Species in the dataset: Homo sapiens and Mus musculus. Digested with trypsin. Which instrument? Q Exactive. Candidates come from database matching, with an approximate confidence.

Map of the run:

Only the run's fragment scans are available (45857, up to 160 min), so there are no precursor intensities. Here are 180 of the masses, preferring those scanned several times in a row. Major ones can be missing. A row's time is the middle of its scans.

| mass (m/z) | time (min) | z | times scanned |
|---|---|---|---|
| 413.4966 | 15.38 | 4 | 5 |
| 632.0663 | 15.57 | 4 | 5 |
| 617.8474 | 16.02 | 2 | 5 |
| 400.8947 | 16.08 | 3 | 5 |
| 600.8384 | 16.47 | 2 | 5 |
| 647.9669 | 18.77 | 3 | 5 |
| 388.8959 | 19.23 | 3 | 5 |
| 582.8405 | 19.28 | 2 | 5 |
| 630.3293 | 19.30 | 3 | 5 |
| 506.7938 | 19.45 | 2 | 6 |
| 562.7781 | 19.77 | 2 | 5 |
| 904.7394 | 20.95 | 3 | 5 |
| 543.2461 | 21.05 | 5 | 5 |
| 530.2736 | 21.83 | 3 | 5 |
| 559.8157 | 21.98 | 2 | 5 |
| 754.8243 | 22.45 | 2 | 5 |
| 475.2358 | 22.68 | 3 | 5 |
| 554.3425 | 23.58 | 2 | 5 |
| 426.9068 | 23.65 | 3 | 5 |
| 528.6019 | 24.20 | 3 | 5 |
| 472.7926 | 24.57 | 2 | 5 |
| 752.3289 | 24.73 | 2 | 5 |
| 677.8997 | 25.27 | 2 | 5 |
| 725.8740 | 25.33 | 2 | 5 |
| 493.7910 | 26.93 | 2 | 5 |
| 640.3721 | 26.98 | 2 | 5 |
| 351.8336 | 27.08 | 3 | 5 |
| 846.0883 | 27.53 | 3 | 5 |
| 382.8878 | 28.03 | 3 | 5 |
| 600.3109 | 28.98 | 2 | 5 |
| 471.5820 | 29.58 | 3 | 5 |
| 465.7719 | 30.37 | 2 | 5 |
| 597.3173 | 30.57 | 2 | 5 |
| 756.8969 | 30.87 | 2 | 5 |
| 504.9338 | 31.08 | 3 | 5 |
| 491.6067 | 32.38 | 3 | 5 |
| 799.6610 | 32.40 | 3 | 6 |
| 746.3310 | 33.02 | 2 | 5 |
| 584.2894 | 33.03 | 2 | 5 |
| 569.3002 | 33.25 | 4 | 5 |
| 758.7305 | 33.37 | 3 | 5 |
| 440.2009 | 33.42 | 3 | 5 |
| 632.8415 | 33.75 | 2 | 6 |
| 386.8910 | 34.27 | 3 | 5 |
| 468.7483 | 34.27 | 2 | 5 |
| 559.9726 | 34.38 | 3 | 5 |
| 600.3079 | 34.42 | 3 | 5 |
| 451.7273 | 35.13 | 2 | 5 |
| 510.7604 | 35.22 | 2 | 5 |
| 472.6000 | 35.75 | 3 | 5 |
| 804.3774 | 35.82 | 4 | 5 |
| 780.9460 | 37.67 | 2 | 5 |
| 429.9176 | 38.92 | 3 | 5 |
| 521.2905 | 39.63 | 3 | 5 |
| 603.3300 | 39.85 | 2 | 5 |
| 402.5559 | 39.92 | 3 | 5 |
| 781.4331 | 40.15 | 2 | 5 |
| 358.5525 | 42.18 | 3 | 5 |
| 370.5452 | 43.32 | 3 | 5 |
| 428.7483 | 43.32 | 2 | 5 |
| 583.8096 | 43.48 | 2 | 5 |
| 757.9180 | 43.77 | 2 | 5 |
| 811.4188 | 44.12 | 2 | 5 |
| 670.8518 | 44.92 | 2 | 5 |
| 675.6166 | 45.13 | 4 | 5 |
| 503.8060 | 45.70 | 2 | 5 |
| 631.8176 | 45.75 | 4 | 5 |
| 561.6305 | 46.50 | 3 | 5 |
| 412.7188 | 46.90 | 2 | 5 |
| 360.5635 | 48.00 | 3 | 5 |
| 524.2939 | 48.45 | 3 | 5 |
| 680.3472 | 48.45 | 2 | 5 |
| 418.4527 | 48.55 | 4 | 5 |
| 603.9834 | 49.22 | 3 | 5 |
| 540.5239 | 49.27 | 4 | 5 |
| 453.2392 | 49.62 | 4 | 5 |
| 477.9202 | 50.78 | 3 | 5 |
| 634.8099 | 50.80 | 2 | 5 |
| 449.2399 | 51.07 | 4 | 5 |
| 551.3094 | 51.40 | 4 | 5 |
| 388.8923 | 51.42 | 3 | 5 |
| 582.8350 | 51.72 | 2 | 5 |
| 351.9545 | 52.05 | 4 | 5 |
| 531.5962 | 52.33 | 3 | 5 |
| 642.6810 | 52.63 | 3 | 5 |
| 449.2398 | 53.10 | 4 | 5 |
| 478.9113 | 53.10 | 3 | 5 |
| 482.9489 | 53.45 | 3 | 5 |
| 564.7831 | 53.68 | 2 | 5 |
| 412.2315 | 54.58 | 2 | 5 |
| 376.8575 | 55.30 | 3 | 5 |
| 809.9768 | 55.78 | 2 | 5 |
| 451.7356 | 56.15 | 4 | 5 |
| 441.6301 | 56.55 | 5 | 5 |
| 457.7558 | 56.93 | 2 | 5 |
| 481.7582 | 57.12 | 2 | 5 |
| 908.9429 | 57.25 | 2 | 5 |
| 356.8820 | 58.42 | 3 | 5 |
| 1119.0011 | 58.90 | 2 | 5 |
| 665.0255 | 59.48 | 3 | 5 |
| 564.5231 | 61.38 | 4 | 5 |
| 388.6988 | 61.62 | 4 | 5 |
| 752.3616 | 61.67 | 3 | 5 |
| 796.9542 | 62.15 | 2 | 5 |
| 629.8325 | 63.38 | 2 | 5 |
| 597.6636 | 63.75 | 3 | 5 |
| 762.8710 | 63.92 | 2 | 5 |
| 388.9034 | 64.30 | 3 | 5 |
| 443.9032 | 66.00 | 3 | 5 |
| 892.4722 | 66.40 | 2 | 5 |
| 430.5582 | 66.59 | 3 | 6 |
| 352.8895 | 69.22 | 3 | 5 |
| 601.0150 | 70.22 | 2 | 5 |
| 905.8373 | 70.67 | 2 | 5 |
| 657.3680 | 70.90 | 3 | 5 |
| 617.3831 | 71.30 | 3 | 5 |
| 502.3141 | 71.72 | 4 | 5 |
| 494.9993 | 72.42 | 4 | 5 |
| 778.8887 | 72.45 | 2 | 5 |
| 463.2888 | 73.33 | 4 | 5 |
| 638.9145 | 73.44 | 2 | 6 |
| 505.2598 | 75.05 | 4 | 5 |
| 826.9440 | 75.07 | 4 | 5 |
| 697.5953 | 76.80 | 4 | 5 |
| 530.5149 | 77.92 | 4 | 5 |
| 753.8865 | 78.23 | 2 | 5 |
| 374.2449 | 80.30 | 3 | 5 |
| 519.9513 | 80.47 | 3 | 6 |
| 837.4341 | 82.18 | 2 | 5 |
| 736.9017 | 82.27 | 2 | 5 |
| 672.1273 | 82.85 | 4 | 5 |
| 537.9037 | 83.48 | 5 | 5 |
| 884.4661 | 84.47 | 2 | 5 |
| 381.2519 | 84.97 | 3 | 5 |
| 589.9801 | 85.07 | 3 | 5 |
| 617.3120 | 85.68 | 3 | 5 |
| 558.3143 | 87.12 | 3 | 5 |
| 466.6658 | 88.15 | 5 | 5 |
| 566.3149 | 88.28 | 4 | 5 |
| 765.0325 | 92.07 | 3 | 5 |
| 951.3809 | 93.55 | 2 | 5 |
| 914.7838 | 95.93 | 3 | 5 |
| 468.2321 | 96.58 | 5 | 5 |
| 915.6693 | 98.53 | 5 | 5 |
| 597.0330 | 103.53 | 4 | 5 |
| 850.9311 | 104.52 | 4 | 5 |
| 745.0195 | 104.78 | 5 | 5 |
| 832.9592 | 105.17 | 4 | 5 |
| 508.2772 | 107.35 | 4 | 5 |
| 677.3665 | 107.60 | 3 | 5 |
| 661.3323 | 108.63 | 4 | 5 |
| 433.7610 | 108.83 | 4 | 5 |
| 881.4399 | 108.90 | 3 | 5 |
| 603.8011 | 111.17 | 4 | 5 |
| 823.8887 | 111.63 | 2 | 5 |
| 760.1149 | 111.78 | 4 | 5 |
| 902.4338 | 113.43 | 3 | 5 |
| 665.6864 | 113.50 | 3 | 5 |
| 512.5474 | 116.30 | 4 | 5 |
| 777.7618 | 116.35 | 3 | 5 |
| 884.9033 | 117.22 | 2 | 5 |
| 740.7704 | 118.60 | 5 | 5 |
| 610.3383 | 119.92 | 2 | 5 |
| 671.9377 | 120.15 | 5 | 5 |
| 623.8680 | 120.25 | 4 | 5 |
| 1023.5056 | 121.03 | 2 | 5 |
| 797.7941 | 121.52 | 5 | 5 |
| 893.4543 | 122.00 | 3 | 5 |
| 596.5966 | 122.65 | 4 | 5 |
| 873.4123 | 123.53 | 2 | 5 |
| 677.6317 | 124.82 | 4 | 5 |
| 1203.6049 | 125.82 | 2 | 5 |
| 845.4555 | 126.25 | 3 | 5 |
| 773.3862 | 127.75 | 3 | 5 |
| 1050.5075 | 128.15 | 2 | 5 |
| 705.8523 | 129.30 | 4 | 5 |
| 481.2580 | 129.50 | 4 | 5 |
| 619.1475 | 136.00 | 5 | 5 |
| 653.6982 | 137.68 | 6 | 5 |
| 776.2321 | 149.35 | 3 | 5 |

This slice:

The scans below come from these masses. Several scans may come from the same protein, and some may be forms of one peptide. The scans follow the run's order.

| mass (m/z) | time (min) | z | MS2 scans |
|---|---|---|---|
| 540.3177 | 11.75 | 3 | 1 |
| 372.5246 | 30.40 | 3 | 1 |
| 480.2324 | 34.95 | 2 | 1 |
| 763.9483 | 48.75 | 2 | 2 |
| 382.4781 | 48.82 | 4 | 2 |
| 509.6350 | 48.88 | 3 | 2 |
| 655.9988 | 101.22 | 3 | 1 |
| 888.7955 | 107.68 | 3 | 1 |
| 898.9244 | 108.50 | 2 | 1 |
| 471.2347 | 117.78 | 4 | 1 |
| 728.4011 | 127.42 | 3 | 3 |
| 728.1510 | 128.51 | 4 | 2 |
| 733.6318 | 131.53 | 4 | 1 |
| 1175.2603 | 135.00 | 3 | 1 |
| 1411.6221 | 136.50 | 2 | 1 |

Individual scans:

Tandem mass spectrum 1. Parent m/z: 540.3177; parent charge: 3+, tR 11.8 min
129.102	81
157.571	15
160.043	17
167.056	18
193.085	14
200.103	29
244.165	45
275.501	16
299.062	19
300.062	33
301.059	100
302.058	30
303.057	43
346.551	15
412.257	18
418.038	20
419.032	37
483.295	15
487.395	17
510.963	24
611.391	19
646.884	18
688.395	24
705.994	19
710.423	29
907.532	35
Potential peptides: {"AQKGQKAPAQKAPAPK": "fairly confident, 90%"}
From: Large ribosomal subunit protein eL14 (RPL14, P50914)
Fragment assignments:
m/z 129.102: y1-H2O
m/z 200.103: b2
m/z 244.165: y2
m/z 412.257: y4
m/z 483.295: y5
m/z 611.391: y6
m/z 688.395: b14++
m/z 710.423: y14++
m/z 907.532: y9

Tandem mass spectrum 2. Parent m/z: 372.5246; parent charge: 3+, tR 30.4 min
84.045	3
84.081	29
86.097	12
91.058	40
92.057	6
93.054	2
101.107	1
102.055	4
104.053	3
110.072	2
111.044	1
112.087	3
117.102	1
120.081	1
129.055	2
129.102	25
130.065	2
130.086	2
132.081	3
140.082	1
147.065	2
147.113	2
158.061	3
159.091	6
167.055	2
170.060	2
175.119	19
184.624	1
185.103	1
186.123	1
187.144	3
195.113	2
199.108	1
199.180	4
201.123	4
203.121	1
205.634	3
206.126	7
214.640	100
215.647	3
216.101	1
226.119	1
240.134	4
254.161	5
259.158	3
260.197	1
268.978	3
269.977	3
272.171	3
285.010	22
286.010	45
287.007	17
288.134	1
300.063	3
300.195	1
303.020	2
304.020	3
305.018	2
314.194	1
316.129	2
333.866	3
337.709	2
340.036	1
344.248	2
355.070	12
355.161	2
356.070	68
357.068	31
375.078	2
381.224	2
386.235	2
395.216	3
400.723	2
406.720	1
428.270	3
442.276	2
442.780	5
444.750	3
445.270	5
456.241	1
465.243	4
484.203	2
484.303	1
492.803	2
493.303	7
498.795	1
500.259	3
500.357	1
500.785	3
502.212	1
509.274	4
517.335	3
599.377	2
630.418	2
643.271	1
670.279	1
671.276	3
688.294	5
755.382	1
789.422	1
Potential peptides: {"WEEKDPRR": "leaning, 80%", "something unlisted": "doubtful, 20%"}
From: NADH dehydrogenase [ubiquinone] 1 alpha subcomplex subunit 8 (NDUFA8, P51970), if the peptide is right
Fragment assignments:
m/z 84.045: E-H2O immonium
m/z 84.081: K-NH3 immonium
m/z 101.107: K immonium
m/z 102.055: E immonium
m/z 112.087: R-NH3 immonium
m/z 159.091: W immonium
m/z 175.119: y1
m/z 206.126: y3-NH3++
m/z 214.640: y3++
m/z 288.134: a2
m/z 314.194: y2-NH3
m/z 316.129: b2
m/z 400.723: y6++
m/z 428.270: y3
m/z 456.241: y7-H2O++
m/z 465.243: y7++
m/z 502.212: internal EEKD
m/z 670.279: b5-H2O
m/z 688.294: b5

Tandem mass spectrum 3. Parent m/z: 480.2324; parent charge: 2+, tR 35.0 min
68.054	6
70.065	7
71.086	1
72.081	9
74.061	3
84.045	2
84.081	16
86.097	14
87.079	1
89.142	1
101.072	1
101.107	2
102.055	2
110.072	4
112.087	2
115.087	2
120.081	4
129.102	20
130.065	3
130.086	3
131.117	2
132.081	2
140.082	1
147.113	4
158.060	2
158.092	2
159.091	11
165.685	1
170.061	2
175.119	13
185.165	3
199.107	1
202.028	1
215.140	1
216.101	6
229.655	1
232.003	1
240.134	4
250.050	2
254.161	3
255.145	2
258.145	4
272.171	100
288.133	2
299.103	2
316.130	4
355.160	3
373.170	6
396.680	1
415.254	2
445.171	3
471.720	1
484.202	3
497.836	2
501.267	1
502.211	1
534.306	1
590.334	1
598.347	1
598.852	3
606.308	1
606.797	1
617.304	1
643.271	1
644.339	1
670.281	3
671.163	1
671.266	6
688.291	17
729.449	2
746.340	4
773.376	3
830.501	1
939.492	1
Potential peptides: {"WEEKDPR": "confident, 98%"}
From: NADH dehydrogenase [ubiquinone] 1 alpha subcomplex subunit 8 (NDUFA8, P51970)
Fragment assignments:
m/z 70.065: P immonium
m/z 84.045: E-H2O immonium
m/z 84.081: K-NH3 immonium
m/z 101.107: K immonium
m/z 102.055: E immonium
m/z 112.087: R-NH3 immonium
m/z 158.092: y1-NH3
m/z 159.091: W immonium
m/z 175.119: y1
m/z 240.134: internal EK-H2O
m/z 254.161: y2-H2O
m/z 255.145: y2-NH3
m/z 258.145: internal EK
m/z 272.171: y2
m/z 288.133: a2
m/z 316.130: b2
m/z 355.160: internal EKD-H2O
m/z 373.170: internal EKD
m/z 445.171: b3
m/z 471.720: precursor-NH3++
m/z 502.211: internal EEKD
m/z 644.339: y5
m/z 670.281: b5-H2O
m/z 671.266: b5-NH3
m/z 688.291: b5
m/z 773.376: y6

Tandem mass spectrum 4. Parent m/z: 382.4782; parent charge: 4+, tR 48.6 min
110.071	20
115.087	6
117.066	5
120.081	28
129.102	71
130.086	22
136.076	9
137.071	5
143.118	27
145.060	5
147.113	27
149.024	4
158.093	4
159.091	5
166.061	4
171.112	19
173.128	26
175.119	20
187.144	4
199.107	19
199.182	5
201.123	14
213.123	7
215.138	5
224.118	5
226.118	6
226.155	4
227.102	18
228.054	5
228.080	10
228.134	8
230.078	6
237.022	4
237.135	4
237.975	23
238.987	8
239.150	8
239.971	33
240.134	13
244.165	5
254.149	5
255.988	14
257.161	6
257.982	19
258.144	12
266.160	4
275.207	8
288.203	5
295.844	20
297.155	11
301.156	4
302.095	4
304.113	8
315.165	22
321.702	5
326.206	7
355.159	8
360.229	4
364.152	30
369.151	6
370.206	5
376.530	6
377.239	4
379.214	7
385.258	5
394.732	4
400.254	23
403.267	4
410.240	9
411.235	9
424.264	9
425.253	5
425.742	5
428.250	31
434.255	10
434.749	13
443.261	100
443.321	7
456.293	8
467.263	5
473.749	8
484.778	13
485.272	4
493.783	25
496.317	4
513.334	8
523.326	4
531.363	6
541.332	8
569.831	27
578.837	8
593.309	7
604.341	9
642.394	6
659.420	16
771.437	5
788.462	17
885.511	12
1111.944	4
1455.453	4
Potential peptides: {"ISGLGLTPEQKQKK": "confident, 99%"}
From: Apoptosis-inducing factor 1, mitochondrial (AIFM1, O95831)
Fragment assignments:
m/z 129.102: y1-H2O
m/z 130.086: y1-NH3
m/z 147.113: y1
m/z 173.128: a2
m/z 201.123: b2
m/z 228.134: internal GLG
m/z 240.134: b3-H2O
m/z 258.144: b3
m/z 275.207: y2
m/z 295.844: y7+++
m/z 315.165: internal SGLG
m/z 321.702: y5-NH3++
m/z 355.159: internal PEQ
m/z 385.258: y3-H2O
m/z 394.732: y6++
m/z 400.254: a5
m/z 403.267: y3
m/z 410.240: b5-H2O
m/z 428.250: b5
m/z 434.255: y7-H2O++
m/z 434.749: y7-NH3++
m/z 443.261: y7++
m/z 484.778: y8-H2O++
m/z 485.272: y8-NH3++
m/z 493.783: y8++
m/z 523.326: b6-H2O
m/z 531.363: y4
m/z 541.332: b6
m/z 569.831: y10-H2O++
m/z 578.837: y10++
m/z 659.420: y5
m/z 771.437: y6-NH3
m/z 788.462: y6
m/z 885.511: y7

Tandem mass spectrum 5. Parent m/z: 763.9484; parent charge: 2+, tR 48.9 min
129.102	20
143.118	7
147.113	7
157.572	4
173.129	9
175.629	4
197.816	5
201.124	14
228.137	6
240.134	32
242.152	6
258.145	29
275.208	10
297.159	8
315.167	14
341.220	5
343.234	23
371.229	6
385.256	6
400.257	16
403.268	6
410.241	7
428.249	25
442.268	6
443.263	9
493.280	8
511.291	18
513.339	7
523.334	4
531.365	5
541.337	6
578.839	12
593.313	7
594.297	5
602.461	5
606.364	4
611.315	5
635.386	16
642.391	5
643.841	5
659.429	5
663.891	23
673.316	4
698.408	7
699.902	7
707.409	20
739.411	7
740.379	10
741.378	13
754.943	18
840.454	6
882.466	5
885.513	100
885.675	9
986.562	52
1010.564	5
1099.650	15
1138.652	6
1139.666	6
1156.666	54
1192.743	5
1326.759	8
Same neutral mass as scan 4, at another charge and at about the same time. The peaks in common include that scan's y1, y2, y3, y4, y5, y7, y7++ and y10++.
Potential peptides: {"ISGLGLTPEQKQKK": "confident, 99%"}
From: Apoptosis-inducing factor 1, mitochondrial (AIFM1, O95831)
Fragment assignments:
m/z 129.102: y1-H2O
m/z 147.113: y1
m/z 173.129: a2
m/z 201.124: b2
m/z 228.137: internal GLG
m/z 240.134: b3-H2O
m/z 258.145: b3
m/z 275.208: y2
m/z 315.167: internal SGLG
m/z 341.220: internal GLGL
m/z 343.234: a4
m/z 371.229: b4
m/z 385.256: y3-H2O
m/z 400.257: a5
m/z 403.268: y3
m/z 410.241: b5-H2O
m/z 428.249: b5
m/z 443.263: y7++
m/z 513.339: a6
m/z 523.334: b6-H2O
m/z 531.365: y4
m/z 541.337: b6
m/z 578.839: y10++
m/z 611.315: internal PEQKQ
m/z 635.386: y11++
m/z 642.391: b7
m/z 659.429: y5
m/z 663.891: y12++
m/z 698.408: y13-H2O++
m/z 707.409: y13++
m/z 739.411: internal PEQKQK
m/z 754.943: precursor-H2O++
m/z 885.513: y7
m/z 986.562: y8
m/z 1099.650: y9
m/z 1138.652: y10-H2O
m/z 1156.666: y10
m/z 1326.759: y12

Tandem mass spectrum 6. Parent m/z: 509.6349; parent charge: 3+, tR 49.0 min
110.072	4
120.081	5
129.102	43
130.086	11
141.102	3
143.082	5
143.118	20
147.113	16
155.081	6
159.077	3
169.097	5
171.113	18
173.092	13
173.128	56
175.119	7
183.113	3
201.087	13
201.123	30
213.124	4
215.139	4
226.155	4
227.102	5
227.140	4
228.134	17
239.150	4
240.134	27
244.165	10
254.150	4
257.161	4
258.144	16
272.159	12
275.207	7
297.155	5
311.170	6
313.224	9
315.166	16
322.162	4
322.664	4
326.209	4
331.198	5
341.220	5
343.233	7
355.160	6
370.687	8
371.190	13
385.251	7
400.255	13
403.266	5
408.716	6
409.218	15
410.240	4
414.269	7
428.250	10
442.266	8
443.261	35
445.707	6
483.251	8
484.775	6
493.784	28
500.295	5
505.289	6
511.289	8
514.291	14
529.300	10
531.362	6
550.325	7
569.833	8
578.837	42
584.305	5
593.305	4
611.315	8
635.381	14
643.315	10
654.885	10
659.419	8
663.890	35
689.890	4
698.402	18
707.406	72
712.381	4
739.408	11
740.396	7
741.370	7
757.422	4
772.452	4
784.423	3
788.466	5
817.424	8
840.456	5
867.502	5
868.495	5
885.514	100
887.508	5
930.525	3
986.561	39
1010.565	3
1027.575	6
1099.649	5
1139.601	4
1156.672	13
Same neutral mass as scan 5, at another charge and at about the same time. The peaks in common include that scan's y7++, y8, y9, y10, y10++, y11++, y12++ and y13++.
Potential peptides: {"ISGLGLTPEQKQKK": "confident, 99%"}
From: Apoptosis-inducing factor 1, mitochondrial (AIFM1, O95831)
Fragment assignments:
m/z 129.102: y1-H2O
m/z 130.086: y1-NH3
m/z 143.118: internal GL-CO
m/z 147.113: y1
m/z 171.113: internal GL
m/z 173.128: a2
m/z 183.113: b2-H2O
m/z 201.123: b2
m/z 215.139: internal LT
m/z 227.102: internal PE
m/z 228.134: internal GLG
m/z 240.134: b3-H2O
m/z 254.150: internal GLT-H2O
m/z 257.161: internal QK
m/z 258.144: b3
m/z 272.159: internal GLT
m/z 275.207: y2
m/z 315.166: internal SGLG
m/z 341.220: internal GLGL
m/z 355.160: internal PEQ
m/z 400.255: a5
m/z 403.266: y3
m/z 410.240: b5-H2O
m/z 428.250: b5
m/z 443.261: y7++
m/z 484.775: y8-H2O++
m/z 493.784: y8++
m/z 531.362: y4
m/z 550.325: y9++
m/z 569.833: y10-H2O++
m/z 578.837: y10++
m/z 611.315: internal PEQKQ
m/z 635.381: y11++
m/z 654.885: y12-H2O++
m/z 659.419: y5
m/z 663.890: y12++
m/z 698.402: y13-H2O++
m/z 707.406: y13++
m/z 739.408: internal PEQKQK
m/z 788.466: y6
m/z 867.502: y7-H2O
m/z 868.495: y7-NH3
m/z 885.514: y7
m/z 986.561: y8
m/z 1099.649: y9
m/z 1156.672: y10

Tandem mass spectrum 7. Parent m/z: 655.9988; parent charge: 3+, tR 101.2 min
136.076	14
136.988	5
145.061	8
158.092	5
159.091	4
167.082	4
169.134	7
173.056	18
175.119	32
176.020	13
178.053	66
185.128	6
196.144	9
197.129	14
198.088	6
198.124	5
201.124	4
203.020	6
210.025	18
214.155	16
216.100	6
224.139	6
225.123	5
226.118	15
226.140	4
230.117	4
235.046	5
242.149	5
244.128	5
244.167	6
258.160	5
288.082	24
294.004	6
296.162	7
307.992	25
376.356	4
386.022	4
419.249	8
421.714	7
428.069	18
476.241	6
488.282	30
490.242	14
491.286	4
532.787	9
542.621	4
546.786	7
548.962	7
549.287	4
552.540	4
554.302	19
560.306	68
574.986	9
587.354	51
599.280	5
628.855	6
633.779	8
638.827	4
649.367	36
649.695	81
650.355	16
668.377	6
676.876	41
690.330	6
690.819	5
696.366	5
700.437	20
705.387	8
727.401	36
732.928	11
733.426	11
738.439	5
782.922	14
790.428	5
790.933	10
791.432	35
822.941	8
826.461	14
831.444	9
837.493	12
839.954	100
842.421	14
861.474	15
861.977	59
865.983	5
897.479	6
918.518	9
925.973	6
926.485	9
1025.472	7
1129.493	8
Potential peptides: {"N[+0.9840]GDPQTPRFDHLVAIER": "confident, 98%"}
From: D-glutamate cyclase, mitochondrial (DGLUCY, Q7Z3D6)
Fragment assignments:
m/z 145.061: a2
m/z 158.092: y1-NH3
m/z 173.056: b2
m/z 175.119: y1
m/z 288.082: b3
m/z 419.249: y7++
m/z 488.282: y4
m/z 560.306: y14+++
m/z 587.354: y5
m/z 633.779: b11++
m/z 676.876: y11++
m/z 690.330: b12++
m/z 700.437: y6
m/z 727.401: y12++
m/z 782.922: y13-NH3++
m/z 791.432: y13++
m/z 831.444: y14-NH3++
m/z 837.493: y7
m/z 839.954: y14++
m/z 897.479: y15++
m/z 925.973: y16++
m/z 1129.493: b10

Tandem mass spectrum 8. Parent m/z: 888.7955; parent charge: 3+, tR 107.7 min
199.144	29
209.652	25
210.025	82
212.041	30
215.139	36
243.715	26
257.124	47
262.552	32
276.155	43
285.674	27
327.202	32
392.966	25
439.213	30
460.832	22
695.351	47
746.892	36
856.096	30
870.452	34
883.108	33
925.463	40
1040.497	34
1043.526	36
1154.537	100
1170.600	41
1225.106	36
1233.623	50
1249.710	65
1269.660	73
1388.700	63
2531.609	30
Potential peptides: {"VVQLDVRDNMVKLNDGSQITYEK": "fairly confident, 90%"}
From: Apoptosis-inducing factor 1, mitochondrial (AIFM1, O95831)
Fragment assignments:
m/z 199.144: b2
m/z 215.139: internal IT
m/z 276.155: y2
m/z 327.202: b3
m/z 439.213: y3
m/z 870.452: b15++
m/z 883.108: precursor-NH3+++
m/z 925.463: y8
m/z 1040.497: y9
m/z 1154.537: y10
m/z 1170.600: b10
m/z 1225.106: y21-NH3++
m/z 1233.623: y21++
m/z 1269.660: b11

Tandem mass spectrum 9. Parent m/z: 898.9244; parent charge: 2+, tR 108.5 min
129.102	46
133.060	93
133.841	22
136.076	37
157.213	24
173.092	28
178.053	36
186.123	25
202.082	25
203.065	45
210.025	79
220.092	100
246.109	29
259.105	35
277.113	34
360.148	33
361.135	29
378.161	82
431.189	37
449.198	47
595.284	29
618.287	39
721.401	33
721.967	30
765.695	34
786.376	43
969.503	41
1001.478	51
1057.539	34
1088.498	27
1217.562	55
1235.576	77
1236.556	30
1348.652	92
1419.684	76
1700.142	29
Potential peptides: {"ATSEIFHSQSFLATGSN": "confident, 99%"}
From: Septin-10 (SEPTIN10, Q9P0V9)
Fragment assignments:
m/z 133.060: y1
m/z 173.092: b2
m/z 202.082: y2-H2O
m/z 203.065: y2-NH3
m/z 220.092: y2
m/z 246.109: internal TGS
m/z 259.105: y3-H2O
m/z 277.113: y3
m/z 360.148: y4-H2O
m/z 361.135: y4-NH3
m/z 378.161: y4
m/z 431.189: y5-H2O
m/z 449.198: y5
m/z 618.287: b11++
m/z 786.376: b7
m/z 1088.498: b10
m/z 1217.562: b11-H2O
m/z 1235.576: b11
m/z 1348.652: b12
m/z 1419.684: b13

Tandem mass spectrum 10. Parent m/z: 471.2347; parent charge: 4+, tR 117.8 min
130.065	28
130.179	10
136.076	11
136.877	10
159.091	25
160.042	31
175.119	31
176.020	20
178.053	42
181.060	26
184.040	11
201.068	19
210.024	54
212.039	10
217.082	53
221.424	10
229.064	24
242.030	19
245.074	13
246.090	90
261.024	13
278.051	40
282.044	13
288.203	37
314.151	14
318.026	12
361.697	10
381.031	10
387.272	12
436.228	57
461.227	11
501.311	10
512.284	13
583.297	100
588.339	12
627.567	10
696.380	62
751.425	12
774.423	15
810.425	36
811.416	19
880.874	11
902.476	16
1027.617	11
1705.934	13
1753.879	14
Potential peptides: {"DEGANAFFKGAWSNVLR": "confident, 99%"}
From: ADP/ATP translocase 1 (Slc25a4, P48962, Mus musculus)
Fragment assignments:
m/z 159.091: W immonium
m/z 175.119: y1
m/z 217.082: a2
m/z 245.074: b2
m/z 288.203: y2
m/z 387.272: y3
m/z 501.311: y4
m/z 588.339: y5
m/z 774.423: y6
m/z 810.425: y15-H2O++
m/z 902.476: y8

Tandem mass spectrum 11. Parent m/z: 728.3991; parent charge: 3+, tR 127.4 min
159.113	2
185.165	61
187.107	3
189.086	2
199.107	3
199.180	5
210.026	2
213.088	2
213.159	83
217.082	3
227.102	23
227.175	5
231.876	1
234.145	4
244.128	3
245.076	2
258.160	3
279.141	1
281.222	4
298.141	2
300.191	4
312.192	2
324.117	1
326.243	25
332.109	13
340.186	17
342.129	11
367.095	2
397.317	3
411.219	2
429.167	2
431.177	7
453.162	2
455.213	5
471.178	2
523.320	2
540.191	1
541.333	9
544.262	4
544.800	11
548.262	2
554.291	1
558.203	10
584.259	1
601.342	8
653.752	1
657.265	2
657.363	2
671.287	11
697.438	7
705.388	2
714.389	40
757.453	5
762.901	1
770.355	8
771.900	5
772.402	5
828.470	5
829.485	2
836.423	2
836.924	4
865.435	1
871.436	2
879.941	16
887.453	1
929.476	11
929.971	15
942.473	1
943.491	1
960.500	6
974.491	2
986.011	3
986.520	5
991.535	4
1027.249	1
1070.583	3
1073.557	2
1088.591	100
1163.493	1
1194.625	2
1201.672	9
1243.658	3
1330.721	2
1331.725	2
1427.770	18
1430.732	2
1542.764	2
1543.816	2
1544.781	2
Potential peptides: {"VLIVSEDPELPYMRPPLSK": "confident, 99%"}
From: Apoptosis-inducing factor 1, mitochondrial (AIFM1, O95831)
Fragment assignments:
m/z 159.113: internal VS-CO
m/z 185.165: a2
m/z 187.107: internal VS
m/z 189.086: internal SE-CO
m/z 199.107: internal PE-CO
m/z 199.180: internal LI-CO
m/z 213.088: internal DP
m/z 213.159: b2
m/z 217.082: internal SE
m/z 227.102: internal PE
m/z 227.175: internal LI
m/z 234.145: y2
m/z 245.076: internal ED
m/z 300.191: internal IVS
m/z 324.117: internal EDP-H2O
m/z 326.243: b3
m/z 332.109: internal SED
m/z 340.186: internal PEL
m/z 342.129: internal EDP
m/z 431.177: internal VSED
m/z 455.213: internal DPEL
m/z 523.320: y5-H2O
m/z 541.333: y5
m/z 544.800: y9++
m/z 548.262: internal PYMR
m/z 601.342: y10++
m/z 697.438: y6
m/z 705.388: y12-H2O++
m/z 714.389: y12++
m/z 762.901: y13-H2O++
m/z 771.900: y13++
m/z 772.402: y13++ 13C
m/z 828.470: y7
m/z 836.423: y14++
m/z 836.924: y14++ 13C
m/z 879.941: y15++
m/z 929.476: y16++
m/z 929.971: y16++ 13C
m/z 986.011: y17++
m/z 986.520: y17++ 13C
m/z 991.535: y8
m/z 1070.583: y9-H2O
m/z 1088.591: y9
m/z 1201.672: y10
m/z 1330.721: y11
m/z 1331.725: y11 13C
m/z 1427.770: y12

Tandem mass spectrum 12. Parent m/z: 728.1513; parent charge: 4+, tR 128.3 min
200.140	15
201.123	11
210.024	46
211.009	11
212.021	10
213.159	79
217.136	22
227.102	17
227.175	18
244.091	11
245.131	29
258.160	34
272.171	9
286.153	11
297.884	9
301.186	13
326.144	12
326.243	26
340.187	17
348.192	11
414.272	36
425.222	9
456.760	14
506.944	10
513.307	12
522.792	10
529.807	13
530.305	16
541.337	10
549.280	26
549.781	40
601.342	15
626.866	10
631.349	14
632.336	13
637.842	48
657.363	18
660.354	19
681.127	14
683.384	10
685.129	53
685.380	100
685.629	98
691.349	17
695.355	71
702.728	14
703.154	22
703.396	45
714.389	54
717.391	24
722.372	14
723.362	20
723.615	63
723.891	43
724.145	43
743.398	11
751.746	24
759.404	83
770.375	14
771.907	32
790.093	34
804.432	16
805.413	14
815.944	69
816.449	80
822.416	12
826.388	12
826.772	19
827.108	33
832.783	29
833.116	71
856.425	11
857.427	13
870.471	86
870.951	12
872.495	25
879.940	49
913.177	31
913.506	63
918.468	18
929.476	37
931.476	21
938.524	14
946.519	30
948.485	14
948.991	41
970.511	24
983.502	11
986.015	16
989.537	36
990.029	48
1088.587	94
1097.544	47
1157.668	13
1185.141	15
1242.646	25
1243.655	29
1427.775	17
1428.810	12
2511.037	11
Potential peptides: {"ARDPGARVLIVSEDPELPYMRPPLSK with an M+3 precursor": "fairly confident, 90%"}
From: Apoptosis-inducing factor 1, mitochondrial (AIFM1, O95831)
Fragment assignments:
m/z 326.144: b3-NH3
m/z 541.337: y5
m/z 601.342: y10++
m/z 714.389: y12++
m/z 771.907: y13++
m/z 879.940: y15++
m/z 929.476: y16++
m/z 986.015: y17++
m/z 1088.587: y9
m/z 1427.775: y12

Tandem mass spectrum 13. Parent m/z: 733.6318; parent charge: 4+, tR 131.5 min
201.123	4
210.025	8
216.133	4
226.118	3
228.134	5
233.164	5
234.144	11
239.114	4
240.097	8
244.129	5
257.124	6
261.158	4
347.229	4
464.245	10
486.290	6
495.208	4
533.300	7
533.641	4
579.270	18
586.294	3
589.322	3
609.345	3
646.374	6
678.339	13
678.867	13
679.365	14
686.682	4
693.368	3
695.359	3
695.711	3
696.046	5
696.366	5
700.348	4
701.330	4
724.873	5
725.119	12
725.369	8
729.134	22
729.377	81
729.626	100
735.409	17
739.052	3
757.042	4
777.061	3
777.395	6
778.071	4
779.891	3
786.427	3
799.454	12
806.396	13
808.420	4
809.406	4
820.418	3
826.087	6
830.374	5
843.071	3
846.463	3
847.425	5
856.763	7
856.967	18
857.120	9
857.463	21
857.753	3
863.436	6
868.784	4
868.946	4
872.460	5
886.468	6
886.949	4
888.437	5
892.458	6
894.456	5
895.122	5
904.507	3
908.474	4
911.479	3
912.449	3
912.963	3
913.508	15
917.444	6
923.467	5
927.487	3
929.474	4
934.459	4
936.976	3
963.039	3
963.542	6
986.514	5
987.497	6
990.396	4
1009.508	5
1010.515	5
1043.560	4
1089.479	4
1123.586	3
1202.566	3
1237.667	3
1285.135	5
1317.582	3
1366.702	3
Potential peptides: {"QQAKFDEC[+57.0215]VLDKLGWVRPDLGELSK": "confident, 99%"}
From: NADH dehydrogenase [ubiquinone] 1 alpha subcomplex subunit 8 (NDUFA8, P51970)
Fragment assignments:
m/z 216.133: y2-H2O
m/z 234.144: y2
m/z 239.114: b2-H2O
m/z 240.097: b2-NH3
m/z 257.124: b2
m/z 347.229: y3
m/z 495.208: b8-H2O++
m/z 533.300: y5
m/z 586.294: b5-NH3
m/z 609.345: y16+++
m/z 646.374: y6
m/z 678.867: y12++
m/z 679.365: y12++ 13C
m/z 695.711: y18+++
m/z 696.046: y18+++ 13C
m/z 700.348: b6-H2O
m/z 701.330: b6-NH3
m/z 729.134: precursor-H2O++++
m/z 729.377: precursor-NH3++++
m/z 729.626: precursor-NH3++++ 13C
m/z 735.409: y13++
m/z 777.061: y20+++
m/z 777.395: y20+++ 13C
m/z 779.891: b13-NH3++
m/z 799.454: y14++
m/z 826.087: y21+++
m/z 830.374: b7-NH3
m/z 856.967: y15++
m/z 857.463: y15++ 13C
m/z 868.784: y22+++
m/z 892.458: y23+++
m/z 904.507: y16-H2O++
m/z 913.508: y16++
m/z 963.039: y17++
m/z 963.542: y17++ 13C
m/z 990.396: b8-NH3
m/z 1089.479: b9-NH3
m/z 1317.582: b11-NH3

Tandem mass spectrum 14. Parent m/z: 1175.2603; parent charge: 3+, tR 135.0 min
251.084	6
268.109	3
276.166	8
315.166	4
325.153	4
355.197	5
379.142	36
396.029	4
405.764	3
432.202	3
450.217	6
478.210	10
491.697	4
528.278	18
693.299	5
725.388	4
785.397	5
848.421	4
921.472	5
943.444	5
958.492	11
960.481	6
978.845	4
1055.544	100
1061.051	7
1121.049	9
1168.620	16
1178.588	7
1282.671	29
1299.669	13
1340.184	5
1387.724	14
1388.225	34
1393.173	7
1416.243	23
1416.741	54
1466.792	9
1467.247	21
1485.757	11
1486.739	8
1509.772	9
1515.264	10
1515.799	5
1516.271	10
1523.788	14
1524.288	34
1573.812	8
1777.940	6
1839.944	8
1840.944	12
Potential peptides: {"FCQVNTGPLPLLGQSEPEKWMLPPQGAISETR": "fairly confident, 90%"}
From: D-glutamate cyclase, mitochondrial (DGLUCY, Q7Z3D6)
Fragment assignments:
m/z 251.084: b2
m/z 276.166: y2
m/z 315.166: internal VNT
m/z 355.197: internal PEK
m/z 379.142: b3
m/z 450.217: a4
m/z 478.210: b4
m/z 528.278: y10++
m/z 693.299: b6
m/z 785.397: internal PEKWML
m/z 943.444: b9-NH3
m/z 958.492: y9
m/z 1055.544: y10
m/z 1121.049: y20++
m/z 1168.620: y11
m/z 1178.588: b21++
m/z 1282.671: y23++
m/z 1299.669: y12
m/z 1387.724: y25++
m/z 1388.225: y25++ 13C
m/z 1416.243: y26++
m/z 1416.741: y26++ 13C
m/z 1485.757: y13
m/z 1515.264: y28-NH3++
m/z 1523.788: y28++
m/z 1524.288: y28++ 13C
m/z 1839.944: y16
m/z 1840.944: y16 13C

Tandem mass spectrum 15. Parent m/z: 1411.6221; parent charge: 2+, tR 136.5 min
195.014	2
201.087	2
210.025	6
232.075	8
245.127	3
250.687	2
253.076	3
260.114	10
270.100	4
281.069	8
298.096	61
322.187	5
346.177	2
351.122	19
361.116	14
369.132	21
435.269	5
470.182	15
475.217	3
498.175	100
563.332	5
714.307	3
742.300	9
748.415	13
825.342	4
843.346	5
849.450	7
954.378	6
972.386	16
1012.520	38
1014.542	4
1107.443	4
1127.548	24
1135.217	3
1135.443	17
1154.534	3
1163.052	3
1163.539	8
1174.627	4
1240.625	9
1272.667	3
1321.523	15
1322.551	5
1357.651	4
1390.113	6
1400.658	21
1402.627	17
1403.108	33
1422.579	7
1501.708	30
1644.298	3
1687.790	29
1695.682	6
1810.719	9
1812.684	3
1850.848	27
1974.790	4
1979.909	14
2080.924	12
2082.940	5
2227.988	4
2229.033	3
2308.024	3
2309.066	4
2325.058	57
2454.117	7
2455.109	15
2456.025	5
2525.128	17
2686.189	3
Potential peptides: {"HC[+57.0215]AEPFTEYWTC[+57.0215]IDYTGQQLFR": "confident, 99%"}
From: NADH dehydrogenase [ubiquinone] 1 alpha subcomplex subunit 8 (NDUFA8, P51970)
Fragment assignments:
m/z 201.087: internal AE
m/z 232.075: internal C[+57.0215]A
m/z 245.127: internal PF
m/z 270.100: a2
m/z 298.096: b2
m/z 322.187: y2
m/z 346.177: internal PFT
m/z 351.122: b3-H2O
m/z 361.116: internal C[+57.0215]AE
m/z 369.132: b3
m/z 435.269: y3
m/z 470.182: a4
m/z 475.217: internal EPFT
m/z 498.175: b4
m/z 563.332: y4
m/z 742.300: b6
m/z 748.415: y6
m/z 825.342: b7-H2O
m/z 843.346: b7
m/z 849.450: y7
m/z 954.378: b8-H2O
m/z 972.386: b8
m/z 1012.520: y8
m/z 1127.548: y9
m/z 1135.443: b9
m/z 1154.534: y18-NH3++
m/z 1163.052: y18++
m/z 1240.625: y10
m/z 1321.523: b10
m/z 1400.658: y11
m/z 1402.627: precursor-H2O++
m/z 1403.108: precursor-NH3++
m/z 1422.579: b11
m/z 1501.708: y12
m/z 1687.790: y13
m/z 1695.682: b13
m/z 1810.719: b14
m/z 1850.848: y14
m/z 1979.909: y15
m/z 2080.924: y16
m/z 2227.988: y17
m/z 2308.024: y18-NH3
m/z 2325.058: y18
m/z 2454.117: y19
m/z 2455.109: y19 13C
m/z 2525.128: y20

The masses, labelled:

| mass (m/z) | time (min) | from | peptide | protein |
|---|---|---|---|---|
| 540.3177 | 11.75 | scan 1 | AQKGQKAPAQKAPAPK | RPL14 |
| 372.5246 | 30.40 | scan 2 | WEEKDPRR (uncertain) | NDUFA8, if the peptide is right |
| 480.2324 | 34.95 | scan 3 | WEEKDPR | NDUFA8 |
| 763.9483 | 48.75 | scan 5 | ISGLGLTPEQKQKK | AIFM1 |
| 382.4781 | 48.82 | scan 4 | ISGLGLTPEQKQKK | AIFM1 |
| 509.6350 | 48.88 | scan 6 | ISGLGLTPEQKQKK | AIFM1 |
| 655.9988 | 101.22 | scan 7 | N[+0.9840]GDPQTPRFDHLVAIER | DGLUCY |
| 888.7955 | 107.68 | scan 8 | VVQLDVRDNMVKLNDGSQITYEK | AIFM1 |
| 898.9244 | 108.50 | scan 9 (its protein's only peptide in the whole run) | ATSEIFHSQSFLATGSN | SEPTIN10 (rests on one peptide) |
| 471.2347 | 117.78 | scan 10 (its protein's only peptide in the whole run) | DEGANAFFKGAWSNVLR | Slc25a4 (rests on one peptide) |
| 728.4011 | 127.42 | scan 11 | VLIVSEDPELPYMRPPLSK | AIFM1 |
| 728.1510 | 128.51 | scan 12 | ARDPGARVLIVSEDPELPYMRPPLSK with an M+3 precursor | AIFM1 |
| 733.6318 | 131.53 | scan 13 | QQAKFDEC[+57.0215]VLDKLGWVRPDLGELSK | NDUFA8 |
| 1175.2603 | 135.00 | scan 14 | FCQVNTGPLPLLGQSEPEKWMLPPQGAISETR | DGLUCY |
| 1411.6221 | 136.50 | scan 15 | HC[+57.0215]AEPFTEYWTC[+57.0215]IDYTGQQLFR | NDUFA8 |

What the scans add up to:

- Scans 3, 13 and 15: 3 peptides of NADH dehydrogenase [ubiquinone] 1 alpha subcomplex subunit 8 (NDUFA8, P51970). These scans cover residues 48-54, 77-98 and 103-127 of its 172 residues. Scan 2 may belong here too.
- Scans 4, 5, 6, 8, 11 and 12: 4 peptides of Apoptosis-inducing factor 1, mitochondrial (AIFM1, O95831). These scans cover residues 99-112, 152-177 and 233-255 of its 613 residues.
- Scans 7 and 14: 2 peptides of D-glutamate cyclase, mitochondrial (DGLUCY, Q7Z3D6). These scans cover residues 55-86 and 420-436 of its 616 residues.